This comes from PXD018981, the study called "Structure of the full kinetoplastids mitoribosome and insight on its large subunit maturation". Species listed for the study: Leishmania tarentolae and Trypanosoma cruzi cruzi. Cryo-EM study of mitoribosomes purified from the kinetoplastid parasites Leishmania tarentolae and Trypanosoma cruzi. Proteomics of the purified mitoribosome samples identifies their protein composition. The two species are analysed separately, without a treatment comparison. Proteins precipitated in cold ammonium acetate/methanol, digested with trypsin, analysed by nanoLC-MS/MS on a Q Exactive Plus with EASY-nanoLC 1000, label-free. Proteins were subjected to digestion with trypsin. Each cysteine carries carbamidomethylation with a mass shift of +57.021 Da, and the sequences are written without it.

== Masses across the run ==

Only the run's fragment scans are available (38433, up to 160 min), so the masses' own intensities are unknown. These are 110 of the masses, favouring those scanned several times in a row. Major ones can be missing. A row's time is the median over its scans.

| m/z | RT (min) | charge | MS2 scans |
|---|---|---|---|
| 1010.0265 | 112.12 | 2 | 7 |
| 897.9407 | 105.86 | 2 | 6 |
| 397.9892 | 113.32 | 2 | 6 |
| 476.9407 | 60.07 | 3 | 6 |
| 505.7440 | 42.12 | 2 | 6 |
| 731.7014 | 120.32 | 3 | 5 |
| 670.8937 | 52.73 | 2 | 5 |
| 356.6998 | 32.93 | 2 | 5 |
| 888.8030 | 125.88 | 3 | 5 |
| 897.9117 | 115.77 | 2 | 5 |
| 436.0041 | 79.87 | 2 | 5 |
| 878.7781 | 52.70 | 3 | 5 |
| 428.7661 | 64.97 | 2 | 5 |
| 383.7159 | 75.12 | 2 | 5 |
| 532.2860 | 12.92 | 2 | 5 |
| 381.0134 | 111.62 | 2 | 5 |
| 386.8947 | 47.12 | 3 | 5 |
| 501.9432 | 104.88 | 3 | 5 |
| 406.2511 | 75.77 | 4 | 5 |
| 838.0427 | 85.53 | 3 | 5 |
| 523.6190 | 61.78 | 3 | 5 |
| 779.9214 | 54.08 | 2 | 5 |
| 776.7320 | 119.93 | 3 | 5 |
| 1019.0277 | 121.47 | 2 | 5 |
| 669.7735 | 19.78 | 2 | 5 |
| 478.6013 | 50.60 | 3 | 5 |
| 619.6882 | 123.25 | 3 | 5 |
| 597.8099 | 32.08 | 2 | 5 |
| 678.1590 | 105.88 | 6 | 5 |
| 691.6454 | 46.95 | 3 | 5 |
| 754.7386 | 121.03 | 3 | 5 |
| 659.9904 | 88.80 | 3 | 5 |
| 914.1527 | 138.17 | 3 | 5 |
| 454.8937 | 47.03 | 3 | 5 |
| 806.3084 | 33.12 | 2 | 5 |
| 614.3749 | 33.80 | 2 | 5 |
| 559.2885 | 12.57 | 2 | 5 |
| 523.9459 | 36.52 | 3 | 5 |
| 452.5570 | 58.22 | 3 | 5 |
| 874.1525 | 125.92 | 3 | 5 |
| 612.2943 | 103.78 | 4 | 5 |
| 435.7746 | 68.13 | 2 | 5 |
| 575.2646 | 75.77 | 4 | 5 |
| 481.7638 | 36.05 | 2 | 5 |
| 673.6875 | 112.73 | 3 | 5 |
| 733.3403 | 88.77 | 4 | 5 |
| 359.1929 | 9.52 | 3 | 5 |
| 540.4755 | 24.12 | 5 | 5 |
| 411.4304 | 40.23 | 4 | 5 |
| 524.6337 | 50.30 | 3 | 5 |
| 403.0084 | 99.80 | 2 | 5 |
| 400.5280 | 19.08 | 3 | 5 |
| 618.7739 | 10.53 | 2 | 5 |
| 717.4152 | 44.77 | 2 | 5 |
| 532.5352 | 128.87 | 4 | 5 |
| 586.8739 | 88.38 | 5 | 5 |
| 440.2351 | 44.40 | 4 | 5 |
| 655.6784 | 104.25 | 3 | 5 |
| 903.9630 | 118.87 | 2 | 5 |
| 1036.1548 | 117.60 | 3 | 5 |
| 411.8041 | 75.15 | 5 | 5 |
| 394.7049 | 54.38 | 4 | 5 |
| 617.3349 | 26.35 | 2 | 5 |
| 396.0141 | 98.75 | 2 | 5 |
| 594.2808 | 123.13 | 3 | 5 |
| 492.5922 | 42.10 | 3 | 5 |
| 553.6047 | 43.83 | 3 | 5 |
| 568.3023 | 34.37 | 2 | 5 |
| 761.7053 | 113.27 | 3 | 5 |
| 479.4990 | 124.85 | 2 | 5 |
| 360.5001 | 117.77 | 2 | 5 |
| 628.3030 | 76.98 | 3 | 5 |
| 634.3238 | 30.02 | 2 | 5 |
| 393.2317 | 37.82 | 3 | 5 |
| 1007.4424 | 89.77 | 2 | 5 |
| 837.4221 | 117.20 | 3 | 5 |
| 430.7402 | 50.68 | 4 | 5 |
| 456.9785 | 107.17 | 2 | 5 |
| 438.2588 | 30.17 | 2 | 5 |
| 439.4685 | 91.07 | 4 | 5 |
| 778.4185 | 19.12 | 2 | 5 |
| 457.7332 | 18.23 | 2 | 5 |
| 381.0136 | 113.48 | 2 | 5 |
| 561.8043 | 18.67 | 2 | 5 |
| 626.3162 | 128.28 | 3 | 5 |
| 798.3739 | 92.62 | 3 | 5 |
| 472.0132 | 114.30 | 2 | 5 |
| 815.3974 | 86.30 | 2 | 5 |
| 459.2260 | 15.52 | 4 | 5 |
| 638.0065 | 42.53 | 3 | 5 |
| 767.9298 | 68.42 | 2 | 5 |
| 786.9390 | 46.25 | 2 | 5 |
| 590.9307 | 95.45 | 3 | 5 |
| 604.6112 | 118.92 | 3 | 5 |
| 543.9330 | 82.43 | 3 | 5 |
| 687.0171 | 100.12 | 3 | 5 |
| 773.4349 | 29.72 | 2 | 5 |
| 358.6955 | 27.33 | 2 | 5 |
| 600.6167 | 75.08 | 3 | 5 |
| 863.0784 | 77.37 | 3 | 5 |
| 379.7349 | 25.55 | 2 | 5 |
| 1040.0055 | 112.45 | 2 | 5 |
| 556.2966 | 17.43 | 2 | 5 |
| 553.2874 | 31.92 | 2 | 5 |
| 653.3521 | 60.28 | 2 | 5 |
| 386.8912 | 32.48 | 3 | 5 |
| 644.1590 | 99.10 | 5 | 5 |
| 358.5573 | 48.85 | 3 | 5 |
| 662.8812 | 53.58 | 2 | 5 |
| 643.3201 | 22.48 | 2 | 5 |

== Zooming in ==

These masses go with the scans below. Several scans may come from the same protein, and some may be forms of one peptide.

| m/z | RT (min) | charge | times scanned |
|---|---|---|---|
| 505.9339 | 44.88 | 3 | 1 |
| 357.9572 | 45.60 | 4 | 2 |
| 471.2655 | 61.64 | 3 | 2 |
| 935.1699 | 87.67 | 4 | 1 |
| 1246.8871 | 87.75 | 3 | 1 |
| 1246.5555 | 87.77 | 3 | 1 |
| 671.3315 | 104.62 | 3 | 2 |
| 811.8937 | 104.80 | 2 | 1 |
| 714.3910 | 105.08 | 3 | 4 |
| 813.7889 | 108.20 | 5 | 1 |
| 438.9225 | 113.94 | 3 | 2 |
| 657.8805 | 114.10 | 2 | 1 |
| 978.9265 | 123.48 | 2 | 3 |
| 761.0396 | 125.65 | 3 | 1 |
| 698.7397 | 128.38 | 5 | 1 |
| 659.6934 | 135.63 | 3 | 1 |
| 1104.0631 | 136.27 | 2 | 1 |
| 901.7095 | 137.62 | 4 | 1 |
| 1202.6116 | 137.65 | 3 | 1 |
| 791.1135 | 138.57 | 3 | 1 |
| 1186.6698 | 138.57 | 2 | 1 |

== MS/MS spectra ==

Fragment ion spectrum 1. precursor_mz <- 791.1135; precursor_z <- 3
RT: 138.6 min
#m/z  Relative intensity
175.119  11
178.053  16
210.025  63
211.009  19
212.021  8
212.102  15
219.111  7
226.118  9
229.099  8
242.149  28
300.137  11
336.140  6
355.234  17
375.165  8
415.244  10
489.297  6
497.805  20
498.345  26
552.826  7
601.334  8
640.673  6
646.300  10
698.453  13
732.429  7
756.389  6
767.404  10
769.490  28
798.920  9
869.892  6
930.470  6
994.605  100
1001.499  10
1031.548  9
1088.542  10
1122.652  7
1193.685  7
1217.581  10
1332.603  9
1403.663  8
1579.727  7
Candidates: {"IQLLTYPMAFAQPQATVPLLR": "confident, 99%"}
Explained peaks: 175.119 = y1 | 498.345 = y4 | 698.453 = y6 | 769.490 = y7 | 994.605 = y9 | 497.805 = y9^2 | 1122.652 = y10 | 1193.685 = y11 | 242.149 = b2 | 355.234 = b3 | 732.429 = b6 | 1031.548 = b9 | 489.297 = y9-NH3^2 | 552.826 = y10-H2O^2 | 219.111 = internal-AF | 226.118 = internal-QP | 229.099 = internal-PM | 300.137 = internal-PMA | 646.300 = internal-PMAFAQ

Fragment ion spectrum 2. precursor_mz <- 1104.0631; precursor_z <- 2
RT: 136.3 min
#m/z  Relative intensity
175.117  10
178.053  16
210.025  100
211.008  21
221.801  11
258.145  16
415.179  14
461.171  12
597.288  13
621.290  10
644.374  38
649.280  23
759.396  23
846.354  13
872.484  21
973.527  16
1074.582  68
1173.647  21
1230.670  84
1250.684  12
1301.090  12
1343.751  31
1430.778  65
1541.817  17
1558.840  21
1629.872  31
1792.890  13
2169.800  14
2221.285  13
Candidates: {"N[Deamidated]GLEYAQSLGVTTIDGAEVIR": "probable, 90%"}
Explained peaks: 175.117 = y1 | 644.374 = y6 | 759.396 = y7 | 872.484 = y8 | 973.527 = y9 | 1074.582 = y10 | 1173.647 = y11 | 1230.670 = y12 | 1343.751 = y13 | 1430.778 = y14 | 1558.840 = y15 | 1629.872 = y16 | 415.179 = b4 | 649.280 = b6 | 1541.817 = y15-NH3 | 846.354 = b8-H2O | 258.145 = a3 | 621.290 = a6

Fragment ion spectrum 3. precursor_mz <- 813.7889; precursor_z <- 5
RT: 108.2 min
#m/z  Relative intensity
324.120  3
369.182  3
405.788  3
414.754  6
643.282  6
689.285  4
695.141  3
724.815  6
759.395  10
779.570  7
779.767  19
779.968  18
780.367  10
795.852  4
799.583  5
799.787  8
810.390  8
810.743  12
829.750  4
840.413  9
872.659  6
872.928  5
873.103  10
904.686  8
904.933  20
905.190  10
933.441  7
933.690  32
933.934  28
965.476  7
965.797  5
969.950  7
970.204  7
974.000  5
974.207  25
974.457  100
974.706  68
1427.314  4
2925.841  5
Candidates: not identified

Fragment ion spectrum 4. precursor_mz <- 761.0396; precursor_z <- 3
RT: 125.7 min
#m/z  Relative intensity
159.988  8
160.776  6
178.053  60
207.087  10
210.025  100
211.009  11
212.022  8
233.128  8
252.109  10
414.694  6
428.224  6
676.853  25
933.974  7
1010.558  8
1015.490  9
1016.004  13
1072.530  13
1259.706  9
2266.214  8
Candidates: {"HNYSNVVDYMDREVLLTGR": "possible, 60%"}
Explained peaks: 676.853 = y11^2 | 933.974 = y16^2 | 1015.490 = y17^2 | 1072.530 = y18^2 | 252.109 = b2

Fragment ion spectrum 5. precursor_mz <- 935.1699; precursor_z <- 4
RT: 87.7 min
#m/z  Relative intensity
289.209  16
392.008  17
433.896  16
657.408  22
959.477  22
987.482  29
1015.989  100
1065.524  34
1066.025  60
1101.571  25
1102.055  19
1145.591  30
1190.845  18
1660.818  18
Candidates: {"NVEDYDGNNSNNNSAVGGGDIENDKTSGAGDGAIVAAR": "possible, 60%"}
Explained peaks: 657.408 = y7 | 1145.591 = y13 | 987.482 = y21^2 | 1015.989 = y22^2 | 1065.524 = y23^2 | 1066.025 = y23^2 iso1

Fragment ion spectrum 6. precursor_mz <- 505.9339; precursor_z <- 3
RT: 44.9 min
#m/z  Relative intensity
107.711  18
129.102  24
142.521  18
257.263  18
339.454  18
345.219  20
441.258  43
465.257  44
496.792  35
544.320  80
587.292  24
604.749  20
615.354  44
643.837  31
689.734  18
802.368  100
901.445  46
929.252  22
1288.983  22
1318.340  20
Candidates: {"ATREESAGVAGAAVAR": "probable, 90%"}
Explained peaks: 345.219 = y3 | 544.320 = y6 | 615.354 = y7 | 465.257 = y11^2 | 802.368 = b8 | 901.445 = b9

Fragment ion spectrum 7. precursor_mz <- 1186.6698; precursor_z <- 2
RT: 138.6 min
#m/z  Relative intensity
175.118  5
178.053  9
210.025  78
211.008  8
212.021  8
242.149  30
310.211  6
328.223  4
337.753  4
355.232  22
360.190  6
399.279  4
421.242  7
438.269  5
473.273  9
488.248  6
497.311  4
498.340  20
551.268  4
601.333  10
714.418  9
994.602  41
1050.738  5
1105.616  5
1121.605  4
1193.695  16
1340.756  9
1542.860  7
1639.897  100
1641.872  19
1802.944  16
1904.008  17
Candidates: {"IQLLTYPMAFAQPQATVPLLR selected as M+1": "confident, 99%"}
Explained peaks: 175.118 = y1 | 498.340 = y4 | 994.602 = y9 | 1193.695 = y11 | 1340.756 = y12 | 1542.860 = y14 | 1639.897 = y15 | 1802.944 = y16 | 1904.008 = y17 | 242.149 = b2 | 355.232 = b3 | 1105.616 = y10-NH3 | 714.418 = b6-H2O | 310.211 = internal-VPL | 328.223 = internal-LLT

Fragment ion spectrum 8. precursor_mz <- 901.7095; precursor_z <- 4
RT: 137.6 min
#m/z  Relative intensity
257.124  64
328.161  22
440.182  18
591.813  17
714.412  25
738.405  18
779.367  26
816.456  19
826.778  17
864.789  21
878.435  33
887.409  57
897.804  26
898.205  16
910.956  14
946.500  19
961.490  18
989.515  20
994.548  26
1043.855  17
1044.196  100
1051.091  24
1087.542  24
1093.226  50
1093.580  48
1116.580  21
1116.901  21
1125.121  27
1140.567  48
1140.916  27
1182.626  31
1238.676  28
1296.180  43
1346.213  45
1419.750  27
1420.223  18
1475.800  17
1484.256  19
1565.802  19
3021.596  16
Candidates: {"NAAAFYEFVDNNFLNNKRPPVPGGAWPLESLR": "probable, 90%"}
Explained peaks: 714.412 = y6 | 1182.626 = y11 | 591.813 = y11^2 | 1475.800 = y14 | 738.405 = y14^2 | 816.456 = y15^2 | 994.548 = y18^2 | 1051.091 = y19^2 | 1238.676 = y22^2 | 1296.180 = y23^2 | 946.500 = y25^3 | 989.515 = y26^3 | 1043.855 = y27^3 | 1116.580 = y29^3 | 257.124 = b3 | 328.161 = b4 | 878.435 = b24^3 | 440.182 = internal-FYE

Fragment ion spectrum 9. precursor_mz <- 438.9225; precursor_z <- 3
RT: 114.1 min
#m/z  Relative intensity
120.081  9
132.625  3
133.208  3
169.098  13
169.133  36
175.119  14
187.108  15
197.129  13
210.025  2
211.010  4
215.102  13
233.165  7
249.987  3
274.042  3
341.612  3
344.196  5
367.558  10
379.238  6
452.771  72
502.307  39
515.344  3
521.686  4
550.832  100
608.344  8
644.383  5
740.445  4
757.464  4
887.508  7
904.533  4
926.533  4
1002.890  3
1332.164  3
Candidates: {"VDPVFLEALRR": "confident, 99%"}
Explained peaks: 175.119 = y1 | 515.344 = y4 | 644.383 = y5 | 757.464 = y6 | 379.238 = y6^2 | 904.533 = y7 | 452.771 = y7^2 | 502.307 = y8^2 | 550.832 = y9^2 | 367.558 = y9^3 | 608.344 = y10^2 | 215.102 = b2 | 740.445 = y6-NH3 | 887.508 = y7-NH3 | 187.108 = a2 | 169.133 = internal-PV-CO | 197.129 = internal-PV | 344.196 = internal-PVF | 120.081 = Imm-F

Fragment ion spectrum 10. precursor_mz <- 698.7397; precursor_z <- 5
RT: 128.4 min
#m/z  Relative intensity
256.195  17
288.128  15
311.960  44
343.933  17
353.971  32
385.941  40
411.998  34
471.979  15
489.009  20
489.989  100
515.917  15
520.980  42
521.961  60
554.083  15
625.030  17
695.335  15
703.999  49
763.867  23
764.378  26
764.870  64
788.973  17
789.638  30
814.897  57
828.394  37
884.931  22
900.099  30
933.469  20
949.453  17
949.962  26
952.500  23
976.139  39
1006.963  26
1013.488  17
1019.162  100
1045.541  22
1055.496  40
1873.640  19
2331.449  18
Candidates: {"YATVEEVPRPTHPDEIEGPWEAYITYDRR": "probable, 90%"}
Explained peaks: 763.867 = y12^2 | 828.394 = y13^2 | 884.931 = y14^2 | 949.453 = y15^2 | 1006.963 = y16^2 | 1055.496 = y17^2 | 703.999 = y17^3 | 900.099 = y22^3 | 976.139 = y24^3 | 1019.162 = y25^3 | 1045.541 = b9 | 695.335 = parent-NH3^5 | 949.962 = y15^2 iso1

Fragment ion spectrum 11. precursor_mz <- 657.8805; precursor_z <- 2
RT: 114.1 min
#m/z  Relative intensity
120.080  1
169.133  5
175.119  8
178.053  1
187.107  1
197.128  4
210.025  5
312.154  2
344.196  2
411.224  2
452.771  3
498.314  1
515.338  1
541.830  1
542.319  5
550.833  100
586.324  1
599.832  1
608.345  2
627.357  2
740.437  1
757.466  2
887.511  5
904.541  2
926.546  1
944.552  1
The same neutral mass as scan 9, at another charge and at about the same time. Recurring here: that scan's y1, y4, y6, y7, y7^2, y9^2 and y10^2.
Candidates: {"VDPVFLEALRR": "confident, 99%"}
Explained peaks: 175.119 = y1 | 515.338 = y4 | 757.466 = y6 | 904.541 = y7 | 452.771 = y7^2 | 550.833 = y9^2 | 608.345 = y10^2 | 312.154 = b3 | 411.224 = b4 | 498.314 = y4-NH3 | 627.357 = y5-NH3 | 740.437 = y6-NH3 | 887.511 = y7-NH3 | 541.830 = y9-H2O^2 | 542.319 = y9-NH3^2 | 599.832 = y10-NH3^2 | 187.107 = a2 | 169.133 = internal-PV-CO | 197.128 = internal-PV | 344.196 = internal-PVF | 586.324 = internal-PVFLE | 120.080 = Imm-F

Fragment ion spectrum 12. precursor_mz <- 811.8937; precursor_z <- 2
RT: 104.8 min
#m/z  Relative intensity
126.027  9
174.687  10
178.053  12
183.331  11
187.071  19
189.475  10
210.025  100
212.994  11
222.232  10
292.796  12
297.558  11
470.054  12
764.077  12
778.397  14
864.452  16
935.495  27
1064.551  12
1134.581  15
Candidates: {"DAEATAQATAIFQER selected as M+1": "probable, 90%"}
Explained peaks: 864.452 = y7 | 935.495 = y8 | 1134.581 = y10 | 187.071 = b2

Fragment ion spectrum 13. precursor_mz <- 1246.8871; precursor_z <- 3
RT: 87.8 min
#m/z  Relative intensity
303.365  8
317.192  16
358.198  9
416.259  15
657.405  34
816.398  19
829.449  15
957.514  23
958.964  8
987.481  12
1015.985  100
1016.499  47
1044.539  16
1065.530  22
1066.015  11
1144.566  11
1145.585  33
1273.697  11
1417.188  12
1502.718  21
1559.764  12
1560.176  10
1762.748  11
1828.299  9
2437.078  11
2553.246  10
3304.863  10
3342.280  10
Candidates: {"NVEDYDGNNSNNNSAVGGGDIENDKTSGAGDGAIVAAR selected as M+1": "unlikely, 30%", "N[Deamidated]VEDYDGNNSNNNSAVGGGDIENDKTSGAGDGAIVAAR": "unlikely, 25%", "NVEDYDGNNSNNN[Deamidated]SAVGGGDIENDKTSGAGDGAIVAAR": "unlikely, 10%", "NVEDYDGNNSN[Deamidated]NNSAVGGGDIENDKTSGAGDGAIVAAR": "unlikely, 5%"}
A deamidated peptide is hard to tell from a heavier isotope of the unmodified one.
Explained peaks for the first candidate: 317.192 = y3 | 416.259 = y4 | 657.405 = y7 | 829.449 = y9 | 957.514 = y11 | 1044.539 = y12 | 1145.585 = y13 | 1273.697 = y14 | 816.398 = y17^2 | 958.964 = y20^2 | 987.481 = y21^2 | 1015.985 = y22^2 | 1065.530 = y23^2 | 1144.566 = y25^2 | 1762.748 = y36^2

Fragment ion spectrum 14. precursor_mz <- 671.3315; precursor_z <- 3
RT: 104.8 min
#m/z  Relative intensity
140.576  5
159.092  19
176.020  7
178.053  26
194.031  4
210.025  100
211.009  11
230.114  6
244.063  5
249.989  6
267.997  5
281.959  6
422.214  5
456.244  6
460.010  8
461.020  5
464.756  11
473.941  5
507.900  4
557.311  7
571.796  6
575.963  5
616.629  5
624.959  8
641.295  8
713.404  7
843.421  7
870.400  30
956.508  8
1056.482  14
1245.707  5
Candidates: {"KKEEAEQLWTQYMAEK": "probable, 90%"}
Explained peaks: 641.295 = y5 | 870.400 = y7 | 1056.482 = y8 | 843.421 = b7 | 422.214 = b7^2 | 956.508 = b8 | 571.796 = b9^2 | 159.092 = Imm-W

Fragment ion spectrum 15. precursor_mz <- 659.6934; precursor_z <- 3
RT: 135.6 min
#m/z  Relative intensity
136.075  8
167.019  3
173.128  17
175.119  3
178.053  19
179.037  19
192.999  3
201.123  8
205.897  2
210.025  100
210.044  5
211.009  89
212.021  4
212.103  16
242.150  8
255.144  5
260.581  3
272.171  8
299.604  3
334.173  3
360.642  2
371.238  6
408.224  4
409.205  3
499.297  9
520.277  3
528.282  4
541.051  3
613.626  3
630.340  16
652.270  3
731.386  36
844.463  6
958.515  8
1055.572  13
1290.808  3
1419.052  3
Candidates: {"TVIQLGYFPNITMQVPR": "confident, 99%"}
Explained peaks: 175.119 = y1 | 272.171 = y2 | 371.238 = y3 | 499.297 = y4 | 630.340 = y5 | 731.386 = y6 | 844.463 = y7 | 958.515 = y8 | 1055.572 = y9 | 528.282 = y9^2 | 201.123 = b2 | 255.144 = y2-NH3 | 173.128 = a2 | 334.173 = internal-LGY | 136.075 = Imm-Y

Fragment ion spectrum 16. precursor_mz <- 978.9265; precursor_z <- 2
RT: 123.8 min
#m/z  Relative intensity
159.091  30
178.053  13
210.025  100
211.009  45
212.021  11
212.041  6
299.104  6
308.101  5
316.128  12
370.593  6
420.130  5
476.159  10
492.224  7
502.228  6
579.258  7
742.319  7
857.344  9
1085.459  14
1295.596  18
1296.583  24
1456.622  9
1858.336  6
Candidates: {"SVWECPIDIDYSCGGAK": "probable, 90%"}
Explained peaks: 492.224 = y5 | 579.258 = y6 | 742.319 = y7 | 857.344 = y8 | 1085.459 = y10 | 1295.596 = y12 | 502.228 = b4 | 476.159 = internal-WEC | 159.091 = Imm-W

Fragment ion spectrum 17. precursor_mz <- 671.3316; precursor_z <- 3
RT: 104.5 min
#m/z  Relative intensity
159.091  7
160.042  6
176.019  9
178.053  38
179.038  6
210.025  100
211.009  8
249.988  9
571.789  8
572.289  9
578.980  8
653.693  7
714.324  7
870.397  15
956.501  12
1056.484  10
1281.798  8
Same precursor as scan 14 and at about the same time. The peaks in common include that scan's b8, b9^2, y7 and y8.
Candidates: {"KKEEAEQLWTQYMAEK": "possible, 60%"}
Explained peaks: 870.397 = y7 | 1056.484 = y8 | 956.501 = b8 | 571.789 = b9^2 | 159.091 = Imm-W | 572.289 = b9^2 iso1

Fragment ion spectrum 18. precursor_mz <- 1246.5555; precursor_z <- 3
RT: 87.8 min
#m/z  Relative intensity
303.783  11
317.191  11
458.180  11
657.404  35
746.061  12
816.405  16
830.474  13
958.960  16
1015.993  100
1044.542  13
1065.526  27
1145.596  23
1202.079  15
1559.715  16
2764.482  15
Candidates: {"NVEDYDGNNSNNNSAVGGGDIENDKTSGAGDGAIVAAR": "possible, 60%"}
Explained peaks: 317.191 = y3 | 657.404 = y7 | 1044.542 = y12 | 1145.596 = y13 | 816.405 = y17^2 | 958.960 = y20^2 | 1015.993 = y22^2 | 1065.526 = y23^2 | 458.180 = b4

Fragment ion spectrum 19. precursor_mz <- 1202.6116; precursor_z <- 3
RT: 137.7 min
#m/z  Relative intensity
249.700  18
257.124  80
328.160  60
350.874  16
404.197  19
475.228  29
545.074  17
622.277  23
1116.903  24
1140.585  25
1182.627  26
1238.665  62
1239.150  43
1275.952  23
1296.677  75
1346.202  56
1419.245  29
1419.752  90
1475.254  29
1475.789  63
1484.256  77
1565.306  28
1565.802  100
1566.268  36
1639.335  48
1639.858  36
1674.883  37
Candidates: {"NAAAFYEFVDNNFLN[Deamidated]NKRPPVPGGAWPLESLR selected as M+1": "unlikely, 25%", "NAAAFYEFVDN[Deamidated]NFLNNKRPPVPGGAWPLESLR selected as M+1": "unlikely, 25%", "NAAAFYEFVDNN[Deamidated]FLNNKRPPVPGGAWPLESLR selected as M+1": "unlikely, 25%", "NAAAFYEFVDNNFLNN[Deamidated]KRPPVPGGAWPLESLR selected as M+1": "unlikely, 15%"}
Explained peaks for the first candidate: 1182.627 = y11 | 1475.789 = y14 | 1239.150 = y22^2 | 1296.677 = y23^2 | 1346.202 = y24^2 | 1419.752 = y25^2 | 1484.256 = y26^2 | 1565.802 = y27^2 | 1639.335 = y28^2 | 1116.903 = y29^3 | 257.124 = b3 | 328.160 = b4 | 475.228 = b5 | 1475.254 = y26-H2O^2

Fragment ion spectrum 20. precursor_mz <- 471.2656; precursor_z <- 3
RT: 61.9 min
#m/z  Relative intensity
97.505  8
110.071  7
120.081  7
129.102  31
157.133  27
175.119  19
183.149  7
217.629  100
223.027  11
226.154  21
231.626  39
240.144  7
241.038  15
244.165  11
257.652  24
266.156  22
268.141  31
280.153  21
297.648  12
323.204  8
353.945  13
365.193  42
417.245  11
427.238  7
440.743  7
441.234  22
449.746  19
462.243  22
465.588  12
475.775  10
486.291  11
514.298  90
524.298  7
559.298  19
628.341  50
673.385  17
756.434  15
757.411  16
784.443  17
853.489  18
Candidates: {"[Gln->pyro-Glu]-QRPPPPKNPLER": "confident, 99%"}
Explained peaks: 175.119 = y1 | 417.245 = y3 | 514.298 = y4 | 257.652 = y4^2 | 628.341 = y5 | 756.434 = y6 | 853.489 = y7 | 475.775 = y8^2 | 524.298 = y9^2 | 268.141 = b2 | 365.193 = b3 | 462.243 = b4 | 231.626 = b4^2 | 559.298 = b5 | 280.153 = b5^2 | 784.443 = b7 | 449.746 = b8^2 | 440.743 = b8-H2O^2 | 441.234 = b8-NH3^2 | 240.144 = a2 | 465.588 = parent-NH3^3 | 226.154 = internal-PK

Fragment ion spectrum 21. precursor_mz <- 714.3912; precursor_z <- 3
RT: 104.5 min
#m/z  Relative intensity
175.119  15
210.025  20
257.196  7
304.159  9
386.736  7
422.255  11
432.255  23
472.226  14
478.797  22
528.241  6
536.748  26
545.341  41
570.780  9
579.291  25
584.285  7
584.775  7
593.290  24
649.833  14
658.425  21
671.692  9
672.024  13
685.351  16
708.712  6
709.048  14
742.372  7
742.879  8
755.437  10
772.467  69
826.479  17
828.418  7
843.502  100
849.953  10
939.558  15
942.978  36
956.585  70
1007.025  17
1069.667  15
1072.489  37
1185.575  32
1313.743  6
Candidates: not identified

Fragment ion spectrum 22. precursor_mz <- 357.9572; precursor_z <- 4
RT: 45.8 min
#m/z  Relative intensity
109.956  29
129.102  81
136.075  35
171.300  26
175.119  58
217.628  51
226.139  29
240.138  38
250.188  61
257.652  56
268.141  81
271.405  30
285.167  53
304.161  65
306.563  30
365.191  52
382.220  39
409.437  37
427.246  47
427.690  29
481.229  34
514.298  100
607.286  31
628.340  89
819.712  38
Compared with scan 20, this peptide measures about 17.02 Da heavier. Shared peaks include scan 20's y1, y4, y4^2 and y5. Moved by the same mass, divided by the ion's charge: that scan's b2 to 285.167, b3 to 382.220, b4^2 to 240.138.
Candidates: {"QRPPPPKNPLER": "confident, 99%"}
Explained peaks: 175.119 = y1 | 304.161 = y2 | 514.298 = y4 | 257.652 = y4^2 | 628.340 = y5 | 427.246 = y7^2 | 285.167 = b2 | 382.220 = b3 | 240.138 = b4^2 | 268.141 = b2-NH3 | 365.191 = b3-NH3

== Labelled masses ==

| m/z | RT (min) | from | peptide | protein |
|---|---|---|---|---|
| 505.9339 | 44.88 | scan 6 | ATREESAGVAGAAVAR | Uncharacterized protein (A0A7J6Y250) |
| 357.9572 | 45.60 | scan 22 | QRPPPPKNPLER | Large ribosomal subunit protein uL29m (A0A7J6Y124) |
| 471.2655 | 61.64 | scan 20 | [Gln->pyro-Glu]-QRPPPPKNPLER | Large ribosomal subunit protein uL29m (A0A7J6Y124) |
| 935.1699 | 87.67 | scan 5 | NVEDYDGNNSNNNSAVGGGDIENDKTSGAGDGAIVAAR (uncertain) | Large ribosomal subunit protein uL29m (A0A7J6Y124), if the peptide is right |
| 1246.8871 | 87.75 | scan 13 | NVEDYDGNNSNNNSAVGGGDIENDKTSGAGDGAIVAAR selected as M+1 (only a guess) | Large ribosomal subunit protein uL29m (A0A7J6Y124), if the peptide is right |
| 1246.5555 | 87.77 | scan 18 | NVEDYDGNNSNNNSAVGGGDIENDKTSGAGDGAIVAAR (uncertain) | Large ribosomal subunit protein uL29m (A0A7J6Y124), if the peptide is right |
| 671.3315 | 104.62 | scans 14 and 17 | KKEEAEQLWTQYMAEK | Large ribosomal subunit protein uL29m (A0A7J6Y124) |
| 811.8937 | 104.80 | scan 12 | DAEATAQATAIFQER selected as M+1 | Large ribosomal subunit protein uL29m (A0A7J6Y124) |
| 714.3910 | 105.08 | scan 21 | no label | - |
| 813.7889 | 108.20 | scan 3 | no label | - |
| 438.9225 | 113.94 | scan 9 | VDPVFLEALRR | Large ribosomal subunit protein uL29m (A0A7J6Y124) |
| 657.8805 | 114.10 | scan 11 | VDPVFLEALRR | Large ribosomal subunit protein uL29m (A0A7J6Y124) |
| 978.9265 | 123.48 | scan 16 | SVWECPIDIDYSCGGAK | Large ribosomal subunit protein uL29m (A0A7J6Y124) |
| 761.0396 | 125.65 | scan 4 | HNYSNVVDYMDREVLLTGR (uncertain) | Large ribosomal subunit protein uL29m (A0A7J6Y124), if the peptide is right |
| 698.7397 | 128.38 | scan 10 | YATVEEVPRPTHPDEIEGPWEAYITYDRR | Large ribosomal subunit protein uL29m (A0A7J6Y124) |
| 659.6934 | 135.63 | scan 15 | TVIQLGYFPNITMQVPR | Large ribosomal subunit protein uL29m (A0A7J6Y124) |
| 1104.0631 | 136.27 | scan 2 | N[Deamidated]GLEYAQSLGVTTIDGAEVIR | Large ribosomal subunit protein uL29m (A0A7J6Y124) |
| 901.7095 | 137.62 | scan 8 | NAAAFYEFVDNNFLNNKRPPVPGGAWPLESLR | Large ribosomal subunit protein uL29m (A0A7J6Y124) |
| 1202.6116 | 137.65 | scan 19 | NAAAFYEFVDNNFLN[Deamidated]NKRPPVPGGAWPLESLR selected as M+1 (uncertain) | Large ribosomal subunit protein uL29m (A0A7J6Y124) |
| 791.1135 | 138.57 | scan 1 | IQLLTYPMAFAQPQATVPLLR | Uncharacterized protein (A0A7J6Y250) |
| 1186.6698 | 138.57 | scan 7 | IQLLTYPMAFAQPQATVPLLR selected as M+1 | Uncharacterized protein (A0A7J6Y250) |

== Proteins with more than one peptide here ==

- Scans 1, 6 and 7: 2 peptides of Uncharacterized protein (ECC02_006180, A0A7J6Y250, Trypanosoma cruzi). These scans cover residues 19-39 and 598-613 of its 625 residues.
- Scans 2, 8, 9, 10, 11, 12, 14, 15, 16, 19, 20 and 22: 9 peptides of Large ribosomal subunit protein uL29m (ECC02_006586, A0A7J6Y124, Trypanosoma cruzi). These scans cover residues 79-110, 172-186, 254-269, 354-365, 377-443, 457-467 and 521-537 of its 562 residues. Scans 4, 5, 13, 17 and 18 may belong here too.